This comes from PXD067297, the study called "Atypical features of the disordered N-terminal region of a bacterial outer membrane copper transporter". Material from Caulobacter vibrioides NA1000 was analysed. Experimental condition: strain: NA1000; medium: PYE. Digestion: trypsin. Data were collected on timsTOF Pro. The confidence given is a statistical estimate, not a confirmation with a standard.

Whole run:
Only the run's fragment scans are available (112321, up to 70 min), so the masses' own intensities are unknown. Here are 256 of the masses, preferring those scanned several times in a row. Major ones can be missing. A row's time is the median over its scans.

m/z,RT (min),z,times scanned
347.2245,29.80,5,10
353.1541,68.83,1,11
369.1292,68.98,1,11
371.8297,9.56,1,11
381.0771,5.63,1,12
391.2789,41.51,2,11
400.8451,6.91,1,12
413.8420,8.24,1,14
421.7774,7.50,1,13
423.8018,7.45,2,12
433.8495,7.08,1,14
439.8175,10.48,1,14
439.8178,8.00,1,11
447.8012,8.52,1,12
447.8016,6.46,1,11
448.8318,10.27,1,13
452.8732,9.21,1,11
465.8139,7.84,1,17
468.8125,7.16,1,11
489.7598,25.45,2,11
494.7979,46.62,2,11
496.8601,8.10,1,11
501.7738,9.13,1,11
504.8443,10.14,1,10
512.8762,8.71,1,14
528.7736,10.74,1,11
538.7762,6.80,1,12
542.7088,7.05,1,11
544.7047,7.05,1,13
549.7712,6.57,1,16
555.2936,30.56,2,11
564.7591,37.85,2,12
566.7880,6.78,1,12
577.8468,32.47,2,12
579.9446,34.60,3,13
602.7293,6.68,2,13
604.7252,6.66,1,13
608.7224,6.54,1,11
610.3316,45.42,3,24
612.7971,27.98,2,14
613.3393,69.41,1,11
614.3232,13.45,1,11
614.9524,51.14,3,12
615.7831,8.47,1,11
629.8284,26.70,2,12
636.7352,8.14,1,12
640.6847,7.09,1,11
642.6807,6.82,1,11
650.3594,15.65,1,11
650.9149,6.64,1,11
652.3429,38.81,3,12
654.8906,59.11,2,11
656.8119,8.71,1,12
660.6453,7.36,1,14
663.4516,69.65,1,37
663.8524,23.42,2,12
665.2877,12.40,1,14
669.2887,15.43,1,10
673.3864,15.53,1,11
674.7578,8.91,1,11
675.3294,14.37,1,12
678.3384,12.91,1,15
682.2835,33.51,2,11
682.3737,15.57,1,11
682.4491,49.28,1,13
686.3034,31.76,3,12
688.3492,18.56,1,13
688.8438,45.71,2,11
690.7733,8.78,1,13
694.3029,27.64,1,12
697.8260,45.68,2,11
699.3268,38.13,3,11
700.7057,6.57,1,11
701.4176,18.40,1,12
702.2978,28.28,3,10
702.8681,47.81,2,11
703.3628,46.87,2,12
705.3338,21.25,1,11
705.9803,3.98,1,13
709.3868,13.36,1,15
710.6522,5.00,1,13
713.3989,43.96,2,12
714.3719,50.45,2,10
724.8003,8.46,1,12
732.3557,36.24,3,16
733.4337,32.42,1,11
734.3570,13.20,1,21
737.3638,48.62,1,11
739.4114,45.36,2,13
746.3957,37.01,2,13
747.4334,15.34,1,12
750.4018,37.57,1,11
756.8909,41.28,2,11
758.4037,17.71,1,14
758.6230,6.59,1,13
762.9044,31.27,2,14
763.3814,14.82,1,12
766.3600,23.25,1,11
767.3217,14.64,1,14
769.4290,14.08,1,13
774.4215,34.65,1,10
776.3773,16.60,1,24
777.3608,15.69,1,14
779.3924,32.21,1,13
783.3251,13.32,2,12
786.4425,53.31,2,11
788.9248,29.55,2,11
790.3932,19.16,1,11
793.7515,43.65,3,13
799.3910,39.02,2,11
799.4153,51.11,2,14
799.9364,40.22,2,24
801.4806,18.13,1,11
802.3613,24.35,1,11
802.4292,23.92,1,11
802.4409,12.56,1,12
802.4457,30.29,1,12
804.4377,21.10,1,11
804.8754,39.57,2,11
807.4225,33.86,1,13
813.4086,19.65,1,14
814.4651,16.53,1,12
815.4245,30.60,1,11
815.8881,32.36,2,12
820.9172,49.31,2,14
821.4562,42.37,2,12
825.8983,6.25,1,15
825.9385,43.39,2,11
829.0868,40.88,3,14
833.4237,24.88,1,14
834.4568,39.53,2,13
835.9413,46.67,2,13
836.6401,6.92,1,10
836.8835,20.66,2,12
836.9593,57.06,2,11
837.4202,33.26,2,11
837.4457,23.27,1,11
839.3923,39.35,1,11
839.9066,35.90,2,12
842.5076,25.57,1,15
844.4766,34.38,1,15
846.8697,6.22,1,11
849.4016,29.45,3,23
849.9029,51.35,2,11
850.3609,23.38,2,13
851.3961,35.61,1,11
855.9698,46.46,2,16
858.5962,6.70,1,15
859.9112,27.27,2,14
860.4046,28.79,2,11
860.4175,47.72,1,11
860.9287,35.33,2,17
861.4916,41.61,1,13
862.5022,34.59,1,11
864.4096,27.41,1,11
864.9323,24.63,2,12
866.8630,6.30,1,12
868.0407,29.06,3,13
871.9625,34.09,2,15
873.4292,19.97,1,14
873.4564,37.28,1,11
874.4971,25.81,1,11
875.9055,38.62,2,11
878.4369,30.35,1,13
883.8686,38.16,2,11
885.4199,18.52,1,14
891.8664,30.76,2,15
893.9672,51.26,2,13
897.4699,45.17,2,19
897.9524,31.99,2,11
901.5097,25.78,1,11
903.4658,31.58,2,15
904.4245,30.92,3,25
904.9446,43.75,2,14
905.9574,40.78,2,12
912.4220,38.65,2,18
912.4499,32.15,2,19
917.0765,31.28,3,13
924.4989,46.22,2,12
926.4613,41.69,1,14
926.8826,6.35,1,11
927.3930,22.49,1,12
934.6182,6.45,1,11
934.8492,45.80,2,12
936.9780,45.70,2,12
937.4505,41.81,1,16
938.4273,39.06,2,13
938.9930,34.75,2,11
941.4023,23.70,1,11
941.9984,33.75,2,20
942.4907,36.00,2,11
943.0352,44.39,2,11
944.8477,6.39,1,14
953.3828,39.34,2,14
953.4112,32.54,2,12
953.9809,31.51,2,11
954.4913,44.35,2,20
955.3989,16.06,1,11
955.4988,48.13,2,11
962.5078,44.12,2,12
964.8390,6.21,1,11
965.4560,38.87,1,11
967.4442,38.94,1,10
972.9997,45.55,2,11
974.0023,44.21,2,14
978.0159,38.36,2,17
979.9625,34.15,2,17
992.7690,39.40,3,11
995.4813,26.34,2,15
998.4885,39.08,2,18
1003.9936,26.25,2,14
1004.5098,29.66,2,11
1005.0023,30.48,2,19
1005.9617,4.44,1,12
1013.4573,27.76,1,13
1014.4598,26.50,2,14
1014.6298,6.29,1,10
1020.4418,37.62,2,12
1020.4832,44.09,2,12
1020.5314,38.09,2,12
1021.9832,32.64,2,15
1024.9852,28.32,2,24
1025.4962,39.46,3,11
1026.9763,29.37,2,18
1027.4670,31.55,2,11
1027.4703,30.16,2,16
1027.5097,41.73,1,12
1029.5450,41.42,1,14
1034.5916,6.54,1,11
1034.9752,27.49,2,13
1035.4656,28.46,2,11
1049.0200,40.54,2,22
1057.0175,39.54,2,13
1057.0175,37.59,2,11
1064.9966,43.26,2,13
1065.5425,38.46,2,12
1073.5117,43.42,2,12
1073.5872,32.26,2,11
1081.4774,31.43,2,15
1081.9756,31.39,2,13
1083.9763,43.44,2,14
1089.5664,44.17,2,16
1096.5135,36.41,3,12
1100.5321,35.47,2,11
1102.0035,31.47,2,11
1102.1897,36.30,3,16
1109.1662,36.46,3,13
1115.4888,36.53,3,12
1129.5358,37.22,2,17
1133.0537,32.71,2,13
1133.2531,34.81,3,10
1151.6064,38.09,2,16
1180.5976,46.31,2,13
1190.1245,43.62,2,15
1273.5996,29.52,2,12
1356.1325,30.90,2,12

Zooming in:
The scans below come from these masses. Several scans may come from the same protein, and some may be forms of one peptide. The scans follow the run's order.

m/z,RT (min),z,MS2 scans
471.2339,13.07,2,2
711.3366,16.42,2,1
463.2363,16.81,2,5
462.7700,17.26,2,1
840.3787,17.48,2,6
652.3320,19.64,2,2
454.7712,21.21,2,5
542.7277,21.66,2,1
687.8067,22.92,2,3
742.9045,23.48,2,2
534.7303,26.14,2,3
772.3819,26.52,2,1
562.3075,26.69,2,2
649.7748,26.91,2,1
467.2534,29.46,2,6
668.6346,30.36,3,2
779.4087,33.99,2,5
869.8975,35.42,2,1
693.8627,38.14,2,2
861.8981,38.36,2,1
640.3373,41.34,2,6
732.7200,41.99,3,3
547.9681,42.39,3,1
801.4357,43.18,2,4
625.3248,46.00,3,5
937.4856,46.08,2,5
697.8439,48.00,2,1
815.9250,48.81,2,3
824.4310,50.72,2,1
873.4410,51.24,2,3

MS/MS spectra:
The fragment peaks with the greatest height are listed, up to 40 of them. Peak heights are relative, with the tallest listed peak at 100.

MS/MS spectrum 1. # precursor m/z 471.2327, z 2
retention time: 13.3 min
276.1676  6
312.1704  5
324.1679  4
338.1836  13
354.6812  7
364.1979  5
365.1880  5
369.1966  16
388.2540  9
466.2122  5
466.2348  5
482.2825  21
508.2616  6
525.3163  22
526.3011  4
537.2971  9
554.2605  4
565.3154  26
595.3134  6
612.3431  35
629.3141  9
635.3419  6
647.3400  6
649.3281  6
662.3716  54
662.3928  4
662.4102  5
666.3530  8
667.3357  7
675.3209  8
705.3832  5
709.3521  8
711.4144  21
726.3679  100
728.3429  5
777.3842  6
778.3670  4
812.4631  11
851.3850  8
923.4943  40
Fragment matches:
- 369.1966: y3
- 482.2825: y4
- 629.3141: y5
- 726.3679: y6
- 662.3716: y6-64
- 709.3521: y6-17
First choice: TNPM[Oxidation]LGHR 0.98
Source protein: Pyruvate, phosphate dikinase (CCNA_01538, A0A0H3C7L8)

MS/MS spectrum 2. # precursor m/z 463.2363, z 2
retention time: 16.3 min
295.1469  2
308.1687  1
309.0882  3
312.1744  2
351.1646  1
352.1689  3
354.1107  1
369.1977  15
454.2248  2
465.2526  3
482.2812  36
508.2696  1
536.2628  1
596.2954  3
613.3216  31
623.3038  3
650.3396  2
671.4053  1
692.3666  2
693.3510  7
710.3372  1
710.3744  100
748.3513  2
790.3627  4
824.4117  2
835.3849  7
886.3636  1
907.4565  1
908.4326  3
Against scan 1, this peptide measures about 15.99 Da lighter. Recurring here: scan 1's y3 and y4. Shifted by that mass: scan 1's y5 to 613.3216, y6 to 710.3744.
Fragment matches:
- 312.1744: y2
- 369.1977: y3
- 482.2812: y4
- 613.3216: y5
- 710.3744: y6
- 824.4117: y7
- 295.1469: y2-17
- 352.1689: y3-17
- 465.2526: y4-17
- 693.3510: y6-17
- 308.1687: LGH internal
- 536.2628: PMLGH internal
First choice: TNPMLGHR 0.99
Source protein: Pyruvate, phosphate dikinase (CCNA_01538, A0A0H3C7L8)

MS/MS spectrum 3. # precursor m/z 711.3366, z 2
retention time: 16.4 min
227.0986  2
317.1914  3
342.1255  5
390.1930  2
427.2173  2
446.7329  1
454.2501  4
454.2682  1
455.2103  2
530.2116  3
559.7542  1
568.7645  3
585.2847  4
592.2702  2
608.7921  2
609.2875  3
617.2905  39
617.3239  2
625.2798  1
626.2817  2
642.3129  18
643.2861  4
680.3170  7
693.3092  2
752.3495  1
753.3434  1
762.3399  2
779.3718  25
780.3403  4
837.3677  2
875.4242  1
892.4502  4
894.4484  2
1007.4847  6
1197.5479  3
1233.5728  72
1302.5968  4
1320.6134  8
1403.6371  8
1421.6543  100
Fragment matches:
- 317.1914: y3
- 454.2501: y4
- 585.2847: y5
- 642.3129: y6
- 779.3718: y7
- 390.1930: y7(2+)
- 892.4502: y8
- 446.7329: y8(2+)
- 1007.4847: y9
- 568.7645: y10(2+)
- 1233.5728: y11
- 617.2905: y11(2+)
- 1320.6134: y12
- 530.2116: b5
- 643.2861: b6
- 780.3403: b7
- 837.3677: b8
- 875.4242: y8-17
- 559.7542: y10-18(2+)
- 1302.5968: y12-18
- 625.2798: b6-18
- 762.3399: b7-18
- 752.3495: a7
- 1421.6543: prec
- 342.1255: PED internal
- 455.2103: PEDI internal
- 592.2702: PEDIH internal
First choice: TSPEDIHGMHAAR 0.99
Source protein: Pyruvate, phosphate dikinase (CCNA_01538, A0A0H3C7L8)

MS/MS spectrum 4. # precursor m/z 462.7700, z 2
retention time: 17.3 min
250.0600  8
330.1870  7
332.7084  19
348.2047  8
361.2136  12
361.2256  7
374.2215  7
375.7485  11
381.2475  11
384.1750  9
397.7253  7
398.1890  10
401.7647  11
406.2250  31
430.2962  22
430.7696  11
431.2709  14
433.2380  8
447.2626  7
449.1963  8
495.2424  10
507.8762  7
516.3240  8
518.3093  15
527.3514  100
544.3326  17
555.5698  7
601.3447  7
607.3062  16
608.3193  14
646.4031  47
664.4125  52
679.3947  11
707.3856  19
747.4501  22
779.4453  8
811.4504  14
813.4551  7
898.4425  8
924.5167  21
Fragment matches:
- 430.2962: y4
- 527.3514: y5
- 664.4125: y6
- 332.7084: y6(2+)
- 811.4504: y7
- 406.2250: y7(2+)
- 398.1890: b3
- 495.2424: b4
- 608.3193: b5
- 707.3856: b6
- 747.4501: y7-64
- 679.3947: a6
- 430.7696: prec-64(2+)
- 381.2475: PLVA internal
First choice: IM[Oxidation]HPLVAK 0.99
Source protein: Pyruvate, phosphate dikinase (CCNA_01538, A0A0H3C7L8)

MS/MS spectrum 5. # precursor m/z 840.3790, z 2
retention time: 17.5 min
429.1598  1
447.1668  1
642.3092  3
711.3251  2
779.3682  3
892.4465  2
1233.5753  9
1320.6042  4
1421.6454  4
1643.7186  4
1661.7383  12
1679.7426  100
Relative to scan 3, this peptide measures about 258.08 Da heavier. Recurring here: scan 3's y6, y7, y8, y11 and y12.
Fragment matches:
- 642.3092: y6
- 779.3682: y7
- 892.4465: y8
- 1233.5753: y11
- 1320.6042: y12
- 1421.6454: y13
- 711.3251: y13(2+)
- 447.1668: b4
- 429.1598: b4-18
First choice: EETSPEDIHGMHAAR 0.90
Source protein: Pyruvate, phosphate dikinase (CCNA_01538, A0A0H3C7L8)

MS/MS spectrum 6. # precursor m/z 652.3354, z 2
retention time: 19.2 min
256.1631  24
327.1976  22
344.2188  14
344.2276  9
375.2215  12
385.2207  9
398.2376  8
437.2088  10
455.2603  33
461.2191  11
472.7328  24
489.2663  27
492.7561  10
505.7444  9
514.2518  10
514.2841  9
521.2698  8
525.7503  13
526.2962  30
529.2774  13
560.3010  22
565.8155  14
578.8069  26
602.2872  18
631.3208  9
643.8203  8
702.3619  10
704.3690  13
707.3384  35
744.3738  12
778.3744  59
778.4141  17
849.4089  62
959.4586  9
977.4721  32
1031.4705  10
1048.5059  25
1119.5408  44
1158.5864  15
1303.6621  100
Fragment matches:
- 375.2215: y3
- 489.2663: y4
- 560.3010: y5
- 707.3384: y6
- 778.3744: y7
- 849.4089: y8
- 977.4721: y9
- 1048.5059: y10
- 1119.5408: y11
- 256.1631: b3
- 327.1976: b4
- 455.2603: b5
- 526.2962: b6
- 744.3738: b8
- 529.2774: b11(2+)
- 578.8069: b12(2+)
- 959.4586: y9-18
- 1031.4705: y10-17
- 643.8203: prec-17(2+)
- 1303.6621: prec
- 461.2191: M[Oxidation]ANK internal
First choice: LAAAQAAM[Oxidation]ANKVE 0.99
Source protein: Pyruvate, phosphate dikinase (CCNA_01538, A0A0H3C7L8)

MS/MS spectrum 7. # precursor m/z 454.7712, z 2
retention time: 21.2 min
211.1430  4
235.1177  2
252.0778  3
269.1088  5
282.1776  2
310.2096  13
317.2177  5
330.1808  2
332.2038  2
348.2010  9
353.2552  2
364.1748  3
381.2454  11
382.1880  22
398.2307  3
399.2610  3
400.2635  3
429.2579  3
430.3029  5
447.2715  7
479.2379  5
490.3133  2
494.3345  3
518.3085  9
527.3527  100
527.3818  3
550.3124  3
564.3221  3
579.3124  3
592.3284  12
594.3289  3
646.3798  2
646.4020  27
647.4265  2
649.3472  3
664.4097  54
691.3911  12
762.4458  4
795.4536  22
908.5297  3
Relative to scan 4, this peptide measures about 16.00 Da lighter. The peaks in common include that scan's y4, y5 and y6. Moved by the same mass: that scan's b3 to 382.1880, b4 to 479.2379, b5 to 592.3284, b6 to 691.3911, y7 to 795.4536.
Fragment matches:
- 317.2177: y3
- 430.3029: y4
- 527.3527: y5
- 664.4097: y6
- 795.4536: y7
- 398.2307: y7(2+)
- 382.1880: b3
- 479.2379: b4
- 592.3284: b5
- 691.3911: b6
- 762.4458: b7
- 364.1748: b3-18
- 211.1430: PL internal
- 235.1177: HP internal
- 310.2096: PLV internal
- 348.2010: HPL internal
- 447.2715: HPLV internal
First choice: IMHPLVAK 0.99
Source protein: Pyruvate, phosphate dikinase (CCNA_01538, A0A0H3C7L8)

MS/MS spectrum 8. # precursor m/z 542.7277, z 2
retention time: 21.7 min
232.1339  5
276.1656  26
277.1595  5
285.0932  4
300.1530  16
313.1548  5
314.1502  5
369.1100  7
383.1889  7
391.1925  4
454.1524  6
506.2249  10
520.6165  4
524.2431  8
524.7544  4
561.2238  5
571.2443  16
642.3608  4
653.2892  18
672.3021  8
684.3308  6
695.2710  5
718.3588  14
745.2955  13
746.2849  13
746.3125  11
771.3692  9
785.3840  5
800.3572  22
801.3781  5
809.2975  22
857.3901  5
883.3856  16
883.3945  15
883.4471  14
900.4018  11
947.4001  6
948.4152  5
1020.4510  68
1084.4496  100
Fragment matches:
- 276.1656: y2
- 391.1925: y3
- 506.2249: y4
- 653.2892: y5
- 800.3572: y6
- 947.4001: y7
- 809.2975: b6
- 883.3945: y7-64
- 561.2238: b4-18
- 745.2955: b6-64
- 1084.4496: prec
First choice: HM[Oxidation]FFDDTR 0.99
Source protein: Pyruvate, phosphate dikinase (CCNA_01538, A0A0H3C7L8)

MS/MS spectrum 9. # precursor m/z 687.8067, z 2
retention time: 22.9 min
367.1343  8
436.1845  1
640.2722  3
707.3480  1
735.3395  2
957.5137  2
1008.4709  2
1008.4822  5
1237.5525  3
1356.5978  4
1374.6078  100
Fragment matches:
- 436.1845: y3
- 640.2722: y5
- 1008.4822: y9
- 1237.5525: y12
- 367.1343: b4
- 735.3395: b8
- 707.3480: a8
- 1374.6078: prec
First choice: HGGDPASIGFC[Carbamidomethyl]EK 0.90
Source protein: Pyruvate, phosphate dikinase (CCNA_01538, A0A0H3C7L8)

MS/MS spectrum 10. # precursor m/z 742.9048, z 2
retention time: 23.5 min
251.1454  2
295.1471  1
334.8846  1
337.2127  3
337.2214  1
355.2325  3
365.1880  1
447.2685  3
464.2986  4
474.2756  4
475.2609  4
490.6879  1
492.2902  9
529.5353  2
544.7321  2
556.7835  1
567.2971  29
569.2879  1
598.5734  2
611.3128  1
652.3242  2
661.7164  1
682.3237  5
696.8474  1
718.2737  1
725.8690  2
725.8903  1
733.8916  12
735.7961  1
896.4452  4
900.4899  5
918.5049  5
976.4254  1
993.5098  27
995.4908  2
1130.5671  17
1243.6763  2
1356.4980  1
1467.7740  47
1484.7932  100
Fragment matches:
- 567.2971: y5
- 682.3237: y6
- 896.4452: y8
- 993.5098: y9
- 1130.5671: y10
- 355.2325: b3
- 492.2902: b4
- 918.5049: b8
- 295.1471: y2-17
- 556.7835: y10-18(2+)
- 337.2214: b3-18
- 474.2756: b4-18
- 475.2609: b4-17
- 900.4899: b8-18
- 464.2986: a4
- 733.8916: prec-18(2+)
- 1484.7932: prec
First choice: QLLHPTIDPSAHR 0.99
Source protein: Pyruvate, phosphate dikinase (CCNA_01538, A0A0H3C7L8)

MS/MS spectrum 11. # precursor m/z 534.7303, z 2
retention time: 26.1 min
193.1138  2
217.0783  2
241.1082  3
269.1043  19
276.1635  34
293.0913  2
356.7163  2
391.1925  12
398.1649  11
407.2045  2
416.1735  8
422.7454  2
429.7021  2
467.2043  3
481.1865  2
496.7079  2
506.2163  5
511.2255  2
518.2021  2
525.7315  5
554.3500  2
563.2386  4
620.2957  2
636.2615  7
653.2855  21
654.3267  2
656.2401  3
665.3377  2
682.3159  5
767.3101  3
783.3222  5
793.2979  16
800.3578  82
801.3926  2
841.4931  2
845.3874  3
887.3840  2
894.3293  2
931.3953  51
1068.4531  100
Relative to scan 8, this peptide measures about 15.99 Da lighter. Recurring here: that scan's y2, y3, y4, y5 and y6. Shifted by that mass: that scan's b6 to 793.2979, y7 to 931.3953.
Fragment matches:
- 276.1635: y2
- 391.1925: y3
- 506.2163: y4
- 653.2855: y5
- 800.3578: y6
- 931.3953: y7
- 269.1043: b2
- 416.1735: b3
- 563.2386: b4
- 793.2979: b6
- 894.3293: b7
- 636.2615: y5-17
- 783.3222: y6-17
- 398.1649: b3-18
- 241.1082: a2
- 525.7315: prec-18(2+)
- 1068.4531: prec
First choice: HMFFDDTR 0.99
Source protein: Pyruvate, phosphate dikinase (CCNA_01538, A0A0H3C7L8)

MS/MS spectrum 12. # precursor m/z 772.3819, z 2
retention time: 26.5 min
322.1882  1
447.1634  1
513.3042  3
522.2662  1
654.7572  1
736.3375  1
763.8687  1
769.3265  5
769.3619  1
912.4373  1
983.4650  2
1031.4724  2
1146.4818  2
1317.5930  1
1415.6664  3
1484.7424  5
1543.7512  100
Fragment matches:
- 522.2662: y4
- 769.3265: y6
- 1031.4724: y8
- 1146.4818: y9
- 1415.6664: y12
- 513.3042: b5
- 763.8687: prec-17(2+)
- 1543.7512: prec
First choice: KVGLDYVSC[Carbamidomethyl]SPYR 0.90
Source protein: Pyruvate, phosphate dikinase (CCNA_01538, A0A0H3C7L8)

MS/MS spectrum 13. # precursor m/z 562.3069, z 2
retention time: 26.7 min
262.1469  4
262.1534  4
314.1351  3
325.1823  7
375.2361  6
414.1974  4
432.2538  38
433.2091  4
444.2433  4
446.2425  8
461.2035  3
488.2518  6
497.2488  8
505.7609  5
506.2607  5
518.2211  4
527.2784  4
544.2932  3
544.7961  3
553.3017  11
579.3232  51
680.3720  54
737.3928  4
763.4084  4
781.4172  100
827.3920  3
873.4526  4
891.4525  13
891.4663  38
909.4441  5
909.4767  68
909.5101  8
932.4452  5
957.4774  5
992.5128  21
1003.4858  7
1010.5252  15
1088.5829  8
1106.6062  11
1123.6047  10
Fragment matches:
- 262.1534: y2
- 375.2361: y3
- 432.2538: y4
- 579.3232: y5
- 680.3720: y6
- 781.4172: y7
- 909.4767: y8
- 1010.5252: y9
- 505.7609: y9(2+)
- 444.2433: b4
- 763.4084: y7-18
- 891.4663: y8-18
- 446.2425: y8-18(2+)
- 992.5128: y9-18
- 497.2488: y9-17(2+)
- 325.1823: b3-18
- 527.2784: b5-18
- 553.3017: prec-18(2+)
- 1123.6047: prec
- 506.2607: y9(2+) 13C
First choice: LTQTTFGISR 0.99
Source protein: Pyruvate, phosphate dikinase (CCNA_01538, A0A0H3C7L8)

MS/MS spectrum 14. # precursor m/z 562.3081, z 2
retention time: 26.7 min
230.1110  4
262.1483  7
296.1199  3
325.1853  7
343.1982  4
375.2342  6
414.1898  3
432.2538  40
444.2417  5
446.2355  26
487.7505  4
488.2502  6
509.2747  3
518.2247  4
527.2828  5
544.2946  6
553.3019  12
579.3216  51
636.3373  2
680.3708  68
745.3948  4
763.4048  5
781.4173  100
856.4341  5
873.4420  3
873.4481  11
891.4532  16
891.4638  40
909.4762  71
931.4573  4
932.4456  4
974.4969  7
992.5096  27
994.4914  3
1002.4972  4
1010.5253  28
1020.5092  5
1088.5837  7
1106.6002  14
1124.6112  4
Same precursor as scan 13 and at about the same time. Recurring here: that scan's y2, y3, y4, y5, y6, y7, y8 and y9.
Fragment matches:
- 262.1483: y2
- 375.2342: y3
- 432.2538: y4
- 579.3216: y5
- 680.3708: y6
- 781.4173: y7
- 909.4762: y8
- 1010.5253: y9
- 343.1982: b3
- 444.2417: b4
- 763.4048: y7-18
- 891.4638: y8-18
- 446.2355: y8-18(2+)
- 992.5096: y9-18
- 325.1853: b3-18
- 527.2828: b5-18
- 553.3019: prec-18(2+)
- 230.1110: TQ internal
First choice: LTQTTFGISR 0.99
Source protein: Pyruvate, phosphate dikinase (CCNA_01538, A0A0H3C7L8)

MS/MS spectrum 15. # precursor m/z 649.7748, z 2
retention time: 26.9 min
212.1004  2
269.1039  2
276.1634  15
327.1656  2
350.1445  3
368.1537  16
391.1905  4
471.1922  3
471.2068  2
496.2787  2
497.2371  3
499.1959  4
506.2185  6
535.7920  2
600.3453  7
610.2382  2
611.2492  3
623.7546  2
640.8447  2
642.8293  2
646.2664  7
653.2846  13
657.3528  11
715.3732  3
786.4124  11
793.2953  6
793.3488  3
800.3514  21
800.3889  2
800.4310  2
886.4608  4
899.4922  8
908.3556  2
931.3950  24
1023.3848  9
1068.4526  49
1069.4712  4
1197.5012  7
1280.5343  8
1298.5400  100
Compared with scan 11, the neutral mass is about 230.09 Da heavier. Recurring here: that scan's y2, y3, y4, y5, y6 and y7. Shifted by that mass: scan 11's b2 to 499.1959 (b4 here), b3 to 646.2664 (b5 here), b6 to 1023.3848 (b8 here).
Fragment matches:
- 276.1634: y2
- 391.1905: y3
- 506.2185: y4
- 653.2846: y5
- 800.3514: y6
- 931.3950: y7
- 1068.4526: y8
- 1197.5012: y9
- 368.1537: b3
- 499.1959: b4
- 646.2664: b5
- 908.3556: b7
- 1023.3848: b8
- 350.1445: b3-18
- 1298.5400: prec
- 269.1039: HM internal
First choice: TEHMFFDDTR 0.99
Source protein: Pyruvate, phosphate dikinase (CCNA_01538, A0A0H3C7L8)

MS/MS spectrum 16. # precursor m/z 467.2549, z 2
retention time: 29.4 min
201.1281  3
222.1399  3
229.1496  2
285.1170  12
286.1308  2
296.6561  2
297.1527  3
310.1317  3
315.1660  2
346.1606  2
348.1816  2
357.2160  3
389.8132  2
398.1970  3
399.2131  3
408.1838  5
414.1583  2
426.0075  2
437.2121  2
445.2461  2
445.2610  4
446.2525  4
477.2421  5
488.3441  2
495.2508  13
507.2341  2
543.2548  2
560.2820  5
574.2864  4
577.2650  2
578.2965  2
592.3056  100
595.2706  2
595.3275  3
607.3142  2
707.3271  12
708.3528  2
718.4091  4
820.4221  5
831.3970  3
Fragment matches:
- 285.1170: y2
- 398.1970: y3
- 495.2508: y4
- 592.3056: y5
- 296.6561: y5(2+)
- 707.3271: y6
- 820.4221: y7
- 477.2421: y4-18
- 574.2864: y5-18
First choice: LLDPPLHE 0.99
Source protein: Pyruvate, phosphate dikinase (CCNA_01538, A0A0H3C7L8)

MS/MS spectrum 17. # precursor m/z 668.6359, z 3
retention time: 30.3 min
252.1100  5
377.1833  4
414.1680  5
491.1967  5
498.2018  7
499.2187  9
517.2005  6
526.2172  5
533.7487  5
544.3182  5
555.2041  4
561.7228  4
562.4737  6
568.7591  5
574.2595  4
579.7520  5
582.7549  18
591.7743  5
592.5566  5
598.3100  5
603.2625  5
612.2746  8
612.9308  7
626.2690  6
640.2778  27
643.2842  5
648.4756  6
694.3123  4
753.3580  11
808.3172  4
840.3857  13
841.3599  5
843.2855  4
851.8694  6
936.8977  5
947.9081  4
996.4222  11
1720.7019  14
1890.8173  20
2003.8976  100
Fragment matches:
- 640.2778: y5
- 753.3580: y6
- 377.1833: y6(2+)
- 840.3857: y7
- 1720.7019: y16
- 1890.8173: y18
- 996.4222: b10
- 582.7549: b12(2+)
- 626.2690: b13(2+)
- 936.8977: y18-18(2+)
- 612.2746: b6-18
- 2003.8976: prec
- 252.1100: HGG internal
First choice: LGIC[Carbamidomethyl]GEHGGDPASIGFC[Carbamidomethyl]EK 0.90
Source protein: Pyruvate, phosphate dikinase (CCNA_01538, A0A0H3C7L8)

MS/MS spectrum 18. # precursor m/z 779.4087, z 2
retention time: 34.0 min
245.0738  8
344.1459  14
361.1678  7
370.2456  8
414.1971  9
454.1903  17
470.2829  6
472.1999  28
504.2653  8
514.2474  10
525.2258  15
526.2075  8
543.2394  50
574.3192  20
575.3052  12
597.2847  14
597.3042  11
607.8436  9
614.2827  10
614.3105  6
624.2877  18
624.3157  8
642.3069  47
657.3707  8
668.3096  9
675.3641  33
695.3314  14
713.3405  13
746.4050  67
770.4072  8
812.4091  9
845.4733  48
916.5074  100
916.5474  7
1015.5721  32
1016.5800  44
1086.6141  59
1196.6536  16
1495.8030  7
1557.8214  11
Fragment matches:
- 574.3192: y6
- 675.3641: y7
- 746.4050: y8
- 845.4733: y9
- 916.5074: y10
- 1015.5721: y11
- 1086.6141: y12
- 607.8436: y13(2+)
- 657.3707: y14(2+)
- 245.0738: b2
- 344.1459: b3
- 472.1999: b4
- 543.2394: b5
- 642.3069: b6
- 713.3405: b7
- 812.4091: b8
- 1196.6536: y13-18
- 454.1903: b4-18
- 525.2258: b5-18
- 526.2075: b5-17
- 624.2877: b6-18
- 695.3314: b7-18
- 614.3105: a6
- 770.4072: prec-18(2+)
- 414.1971: DVQA internal
First choice: EDVQAVAVATGLDAAK 0.99
Source protein: Pyruvate, phosphate dikinase (CCNA_01538, A0A0H3C7L8)

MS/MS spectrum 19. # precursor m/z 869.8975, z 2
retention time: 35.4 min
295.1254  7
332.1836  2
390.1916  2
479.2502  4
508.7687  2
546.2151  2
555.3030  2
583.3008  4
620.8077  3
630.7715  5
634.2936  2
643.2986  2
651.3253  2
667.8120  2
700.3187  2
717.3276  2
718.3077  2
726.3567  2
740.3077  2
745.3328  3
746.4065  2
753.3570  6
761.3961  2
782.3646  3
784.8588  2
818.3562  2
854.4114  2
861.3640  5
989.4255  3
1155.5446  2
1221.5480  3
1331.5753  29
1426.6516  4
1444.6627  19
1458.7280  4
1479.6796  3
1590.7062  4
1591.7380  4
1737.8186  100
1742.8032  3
Fragment matches:
- 295.1254: y2
- 479.2502: y4
- 861.3640: b8
- 989.4255: b10
- 630.7715: b13(2+)
- 1331.5753: b14
- 1444.6627: b15
- 1591.7380: b16
- 1426.6516: b15-18
First choice: GM[Oxidation]GRPC[Carbamidomethyl]VSGAGDVAIFE 0.90
Source protein: Pyruvate, phosphate dikinase (CCNA_01538, A0A0H3C7L8)

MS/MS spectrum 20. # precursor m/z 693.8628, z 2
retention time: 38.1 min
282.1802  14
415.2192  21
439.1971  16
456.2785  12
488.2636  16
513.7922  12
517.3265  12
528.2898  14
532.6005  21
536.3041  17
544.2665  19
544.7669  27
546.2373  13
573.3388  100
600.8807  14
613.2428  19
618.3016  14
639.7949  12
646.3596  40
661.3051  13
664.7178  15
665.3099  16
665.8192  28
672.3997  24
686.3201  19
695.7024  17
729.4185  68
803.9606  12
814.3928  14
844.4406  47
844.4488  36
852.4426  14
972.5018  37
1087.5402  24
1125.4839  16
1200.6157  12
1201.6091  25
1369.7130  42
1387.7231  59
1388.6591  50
Fragment matches:
- 573.3388: y5
- 672.3997: y6
- 729.4185: y7
- 844.4488: y8
- 972.5018: y9
- 1087.5402: y10
- 544.2665: y10(2+)
- 1200.6157: y11
- 415.2192: b4
- 814.3928: b8
- 282.1802: b3-18
First choice: VSLDQDGVGDLIR 0.99
Source protein: Pyruvate, phosphate dikinase (CCNA_01538, A0A0H3C7L8)

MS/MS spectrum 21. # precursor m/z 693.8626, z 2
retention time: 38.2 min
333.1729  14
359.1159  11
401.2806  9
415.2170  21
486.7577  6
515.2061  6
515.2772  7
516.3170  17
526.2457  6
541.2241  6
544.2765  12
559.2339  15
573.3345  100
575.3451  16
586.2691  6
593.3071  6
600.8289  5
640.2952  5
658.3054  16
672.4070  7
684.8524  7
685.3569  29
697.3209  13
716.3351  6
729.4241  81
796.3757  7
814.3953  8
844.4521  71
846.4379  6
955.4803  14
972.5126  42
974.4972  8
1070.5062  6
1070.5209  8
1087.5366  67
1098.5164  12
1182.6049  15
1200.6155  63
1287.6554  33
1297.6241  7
Same precursor as scan 20 and at about the same time. The peaks in common include scan 20's y5, y6, y7, y8, y9, y10, y10(2+) and y11.
Fragment matches:
- 516.3170: y4
- 573.3345: y5
- 672.4070: y6
- 729.4241: y7
- 844.4521: y8
- 972.5126: y9
- 486.7577: y9(2+)
- 1087.5366: y10
- 544.2765: y10(2+)
- 1200.6155: y11
- 1287.6554: y12
- 415.2170: b4
- 658.3054: b6
- 814.3953: b8
- 955.4803: y9-17
- 1070.5062: y10-17
- 1182.6049: y11-18
- 526.2457: b5-17
- 640.2952: b6-18
- 697.3209: b7-18
- 796.3757: b8-18
- 684.8524: prec-18(2+)
- 685.3569: prec-17(2+)
First choice: VSLDQDGVGDLIR 0.99
Source protein: Pyruvate, phosphate dikinase (CCNA_01538, A0A0H3C7L8)

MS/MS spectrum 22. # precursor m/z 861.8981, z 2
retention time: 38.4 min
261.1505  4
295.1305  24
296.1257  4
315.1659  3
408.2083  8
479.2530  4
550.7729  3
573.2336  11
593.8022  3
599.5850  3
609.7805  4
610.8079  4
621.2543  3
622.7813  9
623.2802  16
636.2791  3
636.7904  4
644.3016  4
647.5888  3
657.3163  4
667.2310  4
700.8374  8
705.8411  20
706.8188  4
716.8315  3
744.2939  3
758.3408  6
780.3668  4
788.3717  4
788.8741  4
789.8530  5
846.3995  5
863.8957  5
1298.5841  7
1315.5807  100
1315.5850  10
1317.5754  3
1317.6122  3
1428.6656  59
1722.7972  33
Compared with scan 19, this peptide measures about 16.00 Da lighter. Recurring here: that scan's y2 and y4. Moved by the same mass, divided by the ion's charge: that scan's b13(2+) to 622.7813, b14 to 1315.5850, b15 to 1428.6656.
Fragment matches:
- 295.1305: y2
- 408.2083: y3
- 479.2530: y4
- 758.3408: b7
- 573.2336: b12(2+)
- 622.7813: b13(2+)
- 1315.5850: b14
- 1428.6656: b15
- 788.3717: b16(2+)
- 1298.5841: b14-17
- 705.8411: b15-18(2+)
- 1722.7972: prec
- 315.1659: VSGA internal
- 788.8741: b16(2+) 13C
First choice: GMGRPC[Carbamidomethyl]VSGAGDVAIFE 0.90
Source protein: Pyruvate, phosphate dikinase (CCNA_01538, A0A0H3C7L8)

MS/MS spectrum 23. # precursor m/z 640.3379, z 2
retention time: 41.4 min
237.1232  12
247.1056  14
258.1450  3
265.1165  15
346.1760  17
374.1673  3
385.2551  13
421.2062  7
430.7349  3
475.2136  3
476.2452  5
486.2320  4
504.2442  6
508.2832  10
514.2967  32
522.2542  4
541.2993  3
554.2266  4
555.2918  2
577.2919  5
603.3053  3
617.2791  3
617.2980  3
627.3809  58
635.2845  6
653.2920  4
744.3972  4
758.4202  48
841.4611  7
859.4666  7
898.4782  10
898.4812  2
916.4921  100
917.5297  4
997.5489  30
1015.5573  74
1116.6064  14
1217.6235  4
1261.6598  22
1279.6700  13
Fragment matches:
- 385.2551: y3
- 514.2967: y4
- 627.3809: y5
- 758.4202: y6
- 859.4666: y7
- 916.4921: y8
- 1015.5573: y9
- 508.2832: y9(2+)
- 1116.6064: y10
- 265.1165: b2
- 421.2062: b4
- 522.2542: b5
- 653.2920: b6
- 841.4611: y7-18
- 898.4812: y8-18
- 997.5489: y9-18
- 247.1056: b2-18
- 346.1760: b3-18
- 504.2442: b5-18
- 635.2845: b6-18
- 237.1232: a2
- 1279.6700: prec
- 258.1450: TVG internal
First choice: YTVGTMIELPR 0.99
Source protein: Pyruvate, phosphate dikinase (CCNA_01538, A0A0H3C7L8)

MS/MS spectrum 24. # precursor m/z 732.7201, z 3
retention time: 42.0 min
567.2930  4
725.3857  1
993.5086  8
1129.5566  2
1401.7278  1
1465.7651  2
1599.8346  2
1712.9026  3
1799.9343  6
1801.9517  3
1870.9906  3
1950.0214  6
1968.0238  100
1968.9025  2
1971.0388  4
Fragment matches:
- 567.2930: y5
- 993.5086: y9
- 1599.8346: y14
- 1712.9026: y15
- 1799.9343: y16
- 1870.9906: y17
- 1968.0238: y18
- 1401.7278: b13
- 1950.0214: y18-18
First choice: VEPASLDQLLHPTIDPSAHR 0.90
Source protein: Pyruvate, phosphate dikinase (CCNA_01538, A0A0H3C7L8)

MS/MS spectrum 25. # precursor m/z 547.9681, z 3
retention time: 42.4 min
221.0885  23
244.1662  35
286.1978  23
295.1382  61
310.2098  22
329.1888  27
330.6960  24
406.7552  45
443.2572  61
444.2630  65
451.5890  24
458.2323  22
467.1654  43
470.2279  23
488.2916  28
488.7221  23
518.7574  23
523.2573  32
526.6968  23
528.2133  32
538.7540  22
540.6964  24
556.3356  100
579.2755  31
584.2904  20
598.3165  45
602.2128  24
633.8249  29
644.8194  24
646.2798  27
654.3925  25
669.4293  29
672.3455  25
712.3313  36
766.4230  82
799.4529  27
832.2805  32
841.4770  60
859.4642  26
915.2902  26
Fragment matches:
- 244.1662: y2
- 443.2572: y5
- 669.4293: y7
- 841.4770: y9
- 556.3356: b5
- 310.2098: b3-18
First choice: IITIDGSTGDILAGAPK 0.85
Source protein: Pyruvate, phosphate dikinase (CCNA_01538, A0A0H3C7L8)

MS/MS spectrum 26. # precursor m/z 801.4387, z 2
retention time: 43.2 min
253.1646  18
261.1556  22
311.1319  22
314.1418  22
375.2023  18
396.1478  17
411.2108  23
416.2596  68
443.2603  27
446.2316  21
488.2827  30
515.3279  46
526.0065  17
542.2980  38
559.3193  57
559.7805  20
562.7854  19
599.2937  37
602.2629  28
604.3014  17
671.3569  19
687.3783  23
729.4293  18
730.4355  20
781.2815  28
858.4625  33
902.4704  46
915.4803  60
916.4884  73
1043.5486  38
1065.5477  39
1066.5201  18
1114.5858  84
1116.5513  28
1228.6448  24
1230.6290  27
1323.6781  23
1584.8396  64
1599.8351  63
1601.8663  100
Fragment matches:
- 416.2596: y4
- 515.3279: y5
- 729.4293: y7
- 858.4625: y8
- 915.4803: y9
- 1043.5486: y10
- 1114.5858: y11
- 1228.6448: y12
- 671.3569: y13(2+)
- 261.1556: b2
- 488.2827: b4
- 559.3193: b5
- 687.3783: b6
- 1323.6781: y13-18
- 542.2980: b5-17
- 1601.8663: prec
- 314.1418: NAQ internal
First choice: FLINAQGEDVVAGIR 0.99
Source protein: Pyruvate, phosphate dikinase (CCNA_01538, A0A0H3C7L8)

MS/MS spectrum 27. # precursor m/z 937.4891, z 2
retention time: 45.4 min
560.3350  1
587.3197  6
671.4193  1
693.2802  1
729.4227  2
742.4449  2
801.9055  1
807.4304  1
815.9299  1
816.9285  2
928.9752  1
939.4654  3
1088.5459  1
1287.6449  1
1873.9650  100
Fragment matches:
- 729.4227: y7
- 1287.6449: y12
- 815.9299: y15(2+)
- 587.3197: b5
- 928.9752: prec-17(2+)
- 1873.9650: prec
First choice: KDPFVSLDQDGVGDLIR 0.60
Source protein: Pyruvate, phosphate dikinase (CCNA_01538, A0A0H3C7L8), if the peptide is right

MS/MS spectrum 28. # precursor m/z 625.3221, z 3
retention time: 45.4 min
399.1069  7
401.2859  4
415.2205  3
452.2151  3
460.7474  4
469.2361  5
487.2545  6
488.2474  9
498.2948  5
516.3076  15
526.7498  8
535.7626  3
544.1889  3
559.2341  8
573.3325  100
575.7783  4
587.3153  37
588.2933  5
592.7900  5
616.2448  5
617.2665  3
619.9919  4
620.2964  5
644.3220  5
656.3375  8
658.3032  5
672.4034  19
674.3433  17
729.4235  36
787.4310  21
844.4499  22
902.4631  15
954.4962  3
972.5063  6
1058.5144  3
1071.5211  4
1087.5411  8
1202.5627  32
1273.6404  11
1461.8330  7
Relative to scan 20, the neutral mass is about 487.23 Da heavier. Shared peaks include scan 20's y5, y6, y7, y8, y9 and y10. Moved by the same mass: scan 20's b4 to 902.4631 (b8 here).
Fragment matches:
- 401.2859: y3
- 516.3076: y4
- 573.3325: y5
- 672.4034: y6
- 729.4235: y7
- 844.4499: y8
- 972.5063: y9
- 1087.5411: y10
- 644.3220: y12(2+)
- 488.2474: b4
- 587.3153: b5
- 674.3433: b6
- 787.4310: b7
- 902.4631: b8
- 1202.5627: b11
- 498.2948: y4-18
- 954.4962: y9-18
- 535.7626: y10-17(2+)
- 656.3375: b6-18
First choice: KDPFVSLDQDGVGDLIR 0.99
Source protein: Pyruvate, phosphate dikinase (CCNA_01538, A0A0H3C7L8)

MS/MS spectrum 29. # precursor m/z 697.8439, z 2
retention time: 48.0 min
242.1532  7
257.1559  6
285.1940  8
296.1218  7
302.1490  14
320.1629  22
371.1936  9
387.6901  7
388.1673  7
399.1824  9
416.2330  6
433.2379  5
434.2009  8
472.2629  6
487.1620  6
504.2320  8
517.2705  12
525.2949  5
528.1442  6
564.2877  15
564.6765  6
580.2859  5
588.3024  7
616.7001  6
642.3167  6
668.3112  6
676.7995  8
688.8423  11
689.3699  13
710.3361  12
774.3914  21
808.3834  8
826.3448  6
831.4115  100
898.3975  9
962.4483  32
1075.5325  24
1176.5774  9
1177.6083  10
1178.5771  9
Fragment matches:
- 517.2705: y4
- 588.3024: y5
- 774.3914: y6
- 831.4115: y7
- 962.4483: y8
- 1075.5325: y9
- 1176.5774: y10
- 320.1629: b3
- 433.2379: b4
- 564.2877: b5
- 257.1559: y2-17
- 580.2859: y10-17(2+)
- 302.1490: b3-18
- 688.8423: prec-18(2+)
First choice: FATLMGWADQVR 0.99
Source protein: Pyruvate, phosphate dikinase (CCNA_01538, A0A0H3C7L8)

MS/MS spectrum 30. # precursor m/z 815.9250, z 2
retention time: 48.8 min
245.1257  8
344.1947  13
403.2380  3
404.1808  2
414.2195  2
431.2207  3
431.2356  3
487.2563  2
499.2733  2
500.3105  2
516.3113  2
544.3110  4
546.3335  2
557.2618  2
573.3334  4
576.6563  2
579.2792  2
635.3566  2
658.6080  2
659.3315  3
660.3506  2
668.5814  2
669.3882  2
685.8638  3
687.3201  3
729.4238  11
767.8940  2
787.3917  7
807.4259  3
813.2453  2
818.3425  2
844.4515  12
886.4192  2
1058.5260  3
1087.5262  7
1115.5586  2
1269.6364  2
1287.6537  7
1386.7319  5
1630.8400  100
Relative to scan 28, this peptide measures about 243.11 Da lighter. Recurring here: scan 28's y4, y5, y7, y8 and y10. Moved by the same mass: scan 28's b6 to 431.2356 (b4 here), b7 to 544.3110 (b5 here).
Fragment matches:
- 516.3113: y4
- 573.3334: y5
- 729.4238: y7
- 844.4515: y8
- 1087.5262: y10
- 1287.6537: y12
- 1386.7319: y13
- 245.1257: b2
- 344.1947: b3
- 431.2356: b4
- 544.3110: b5
- 659.3315: b6
- 787.3917: b7
- 1058.5260: b10
- 1115.5586: b11
- 414.2195: y8-17(2+)
- 1269.6364: y12-18
- 807.4259: prec-17(2+)
- 1630.8400: prec
First choice: PFVSLDQDGVGDLIR 0.99
Source protein: Pyruvate, phosphate dikinase (CCNA_01538, A0A0H3C7L8)

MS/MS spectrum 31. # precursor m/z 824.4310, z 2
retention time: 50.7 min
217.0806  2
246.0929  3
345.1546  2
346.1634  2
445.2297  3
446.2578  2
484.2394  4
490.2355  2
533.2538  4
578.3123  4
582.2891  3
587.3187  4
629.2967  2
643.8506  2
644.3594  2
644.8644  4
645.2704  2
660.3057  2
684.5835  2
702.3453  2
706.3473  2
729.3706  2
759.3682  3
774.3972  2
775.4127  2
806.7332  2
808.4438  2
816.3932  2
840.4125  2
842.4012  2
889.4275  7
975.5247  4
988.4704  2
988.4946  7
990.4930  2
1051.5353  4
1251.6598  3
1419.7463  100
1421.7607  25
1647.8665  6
Against scan 24, the neutral mass is about 548.29 Da lighter. Shifted by that mass: that scan's y14 to 1051.5353 (y9 here), y16 to 1251.6598 (y11 here), y18 to 1419.7463 (y13 here).
Fragment matches:
- 445.2297: y4
- 582.2891: y5
- 1051.5353: y9
- 1251.6598: y11
- 1419.7463: y13
- 484.2394: b5
- 840.4125: b8
- 1647.8665: prec
First choice: VEPASLDQLLHPTID 0.99
Source protein: Pyruvate, phosphate dikinase (CCNA_01538, A0A0H3C7L8)

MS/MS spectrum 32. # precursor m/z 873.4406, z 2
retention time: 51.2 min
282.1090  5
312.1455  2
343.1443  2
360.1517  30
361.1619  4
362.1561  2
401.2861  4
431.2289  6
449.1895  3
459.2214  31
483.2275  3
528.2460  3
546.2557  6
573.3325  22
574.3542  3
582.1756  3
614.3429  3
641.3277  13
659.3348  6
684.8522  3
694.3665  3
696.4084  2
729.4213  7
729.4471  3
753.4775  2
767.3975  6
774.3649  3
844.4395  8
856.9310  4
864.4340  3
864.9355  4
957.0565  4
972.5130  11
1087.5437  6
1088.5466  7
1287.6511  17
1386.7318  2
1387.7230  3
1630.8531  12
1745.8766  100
Against scan 30, the neutral mass is about 115.03 Da heavier. Shared peaks include that scan's y5, y7, y8, y10, y12 and y13. Shifted by that mass: that scan's b2 to 360.1517 (b3 here), b3 to 459.2214 (b4 here), b4 to 546.2557 (b5 here), b5 to 659.3348 (b6 here), b6 to 774.3649 (b7 here).
Fragment matches:
- 401.2861: y3
- 573.3325: y5
- 729.4213: y7
- 844.4395: y8
- 972.5130: y9
- 1087.5437: y10
- 1287.6511: y12
- 1386.7318: y13
- 767.3975: y14(2+)
- 1630.8531: y15
- 360.1517: b3
- 459.2214: b4
- 546.2557: b5
- 659.3348: b6
- 774.3649: b7
- 684.8522: y13-18(2+)
- 528.2460: b5-18
- 641.3277: b6-18
- 431.2289: a4
- 864.4340: prec-18(2+)
- 864.9355: prec-17(2+)
- 1745.8766: prec
- 1088.5466: y10 13C
First choice: DPFVSLDQDGVGDLIR 0.99
Source protein: Pyruvate, phosphate dikinase (CCNA_01538, A0A0H3C7L8)

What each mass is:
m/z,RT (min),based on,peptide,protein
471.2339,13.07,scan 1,TNPM[Oxidation]LGHR,"Pyruvate, phosphate dikinase (A0A0H3C7L8)"
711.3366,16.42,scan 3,TSPEDIHGMHAAR,"Pyruvate, phosphate dikinase (A0A0H3C7L8)"
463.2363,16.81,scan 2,TNPMLGHR,"Pyruvate, phosphate dikinase (A0A0H3C7L8)"
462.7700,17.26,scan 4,IM[Oxidation]HPLVAK,"Pyruvate, phosphate dikinase (A0A0H3C7L8)"
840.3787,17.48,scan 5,EETSPEDIHGMHAAR,"Pyruvate, phosphate dikinase (A0A0H3C7L8)"
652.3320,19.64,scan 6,LAAAQAAM[Oxidation]ANKVE,"Pyruvate, phosphate dikinase (A0A0H3C7L8)"
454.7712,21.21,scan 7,IMHPLVAK,"Pyruvate, phosphate dikinase (A0A0H3C7L8)"
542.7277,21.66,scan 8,HM[Oxidation]FFDDTR,"Pyruvate, phosphate dikinase (A0A0H3C7L8)"
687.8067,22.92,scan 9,HGGDPASIGFC[Carbamidomethyl]EK,"Pyruvate, phosphate dikinase (A0A0H3C7L8)"
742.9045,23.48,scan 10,QLLHPTIDPSAHR,"Pyruvate, phosphate dikinase (A0A0H3C7L8)"
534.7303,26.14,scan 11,HMFFDDTR,"Pyruvate, phosphate dikinase (A0A0H3C7L8)"
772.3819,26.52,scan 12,KVGLDYVSC[Carbamidomethyl]SPYR,"Pyruvate, phosphate dikinase (A0A0H3C7L8)"
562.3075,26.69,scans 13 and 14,LTQTTFGISR,"Pyruvate, phosphate dikinase (A0A0H3C7L8)"
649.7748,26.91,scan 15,TEHMFFDDTR,"Pyruvate, phosphate dikinase (A0A0H3C7L8)"
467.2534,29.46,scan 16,LLDPPLHE,"Pyruvate, phosphate dikinase (A0A0H3C7L8)"
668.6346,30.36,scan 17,LGIC[Carbamidomethyl]GEHGGDPASIGFC[Carbamidomethyl]EK,"Pyruvate, phosphate dikinase (A0A0H3C7L8)"
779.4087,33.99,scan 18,EDVQAVAVATGLDAAK,"Pyruvate, phosphate dikinase (A0A0H3C7L8)"
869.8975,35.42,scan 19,GM[Oxidation]GRPC[Carbamidomethyl]VSGAGDVAIFE,"Pyruvate, phosphate dikinase (A0A0H3C7L8)"
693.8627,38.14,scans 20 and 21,VSLDQDGVGDLIR,"Pyruvate, phosphate dikinase (A0A0H3C7L8)"
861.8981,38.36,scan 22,GMGRPC[Carbamidomethyl]VSGAGDVAIFE,"Pyruvate, phosphate dikinase (A0A0H3C7L8)"
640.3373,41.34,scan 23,YTVGTMIELPR,"Pyruvate, phosphate dikinase (A0A0H3C7L8)"
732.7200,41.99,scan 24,VEPASLDQLLHPTIDPSAHR,"Pyruvate, phosphate dikinase (A0A0H3C7L8)"
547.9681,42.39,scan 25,IITIDGSTGDILAGAPK,"Pyruvate, phosphate dikinase (A0A0H3C7L8)"
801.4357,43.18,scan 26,FLINAQGEDVVAGIR,"Pyruvate, phosphate dikinase (A0A0H3C7L8)"
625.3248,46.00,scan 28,KDPFVSLDQDGVGDLIR,"Pyruvate, phosphate dikinase (A0A0H3C7L8)"
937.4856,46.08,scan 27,KDPFVSLDQDGVGDLIR (uncertain),"Pyruvate, phosphate dikinase (A0A0H3C7L8), if the peptide is right"
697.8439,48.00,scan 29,FATLMGWADQVR,"Pyruvate, phosphate dikinase (A0A0H3C7L8)"
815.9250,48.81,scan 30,PFVSLDQDGVGDLIR,"Pyruvate, phosphate dikinase (A0A0H3C7L8)"
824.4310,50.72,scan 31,VEPASLDQLLHPTID,"Pyruvate, phosphate dikinase (A0A0H3C7L8)"
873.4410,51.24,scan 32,DPFVSLDQDGVGDLIR,"Pyruvate, phosphate dikinase (A0A0H3C7L8)"

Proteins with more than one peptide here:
- Scans 1, 2, 3, 4, 5, 6, 7, 8, 9, 10, 11, 12, 13, 14, 15, 16, 17, 18, 19, 20, 21, 22, 23, 24, 25, 26, 28, 29, 30, 31 and 32: 25 peptides of Pyruvate, phosphate dikinase (CCNA_01538, A0A0H3C7L8). These scans cover residues 282-296, 390-409, 449-463, 482-498, 515-531, 541-552, 582-591, 638-645, 652-667, 678-685, 723-730, 758-768, 790-799, 817-833, 848-878 and 884-896 of its 896 residues. Scan 27 may belong here too.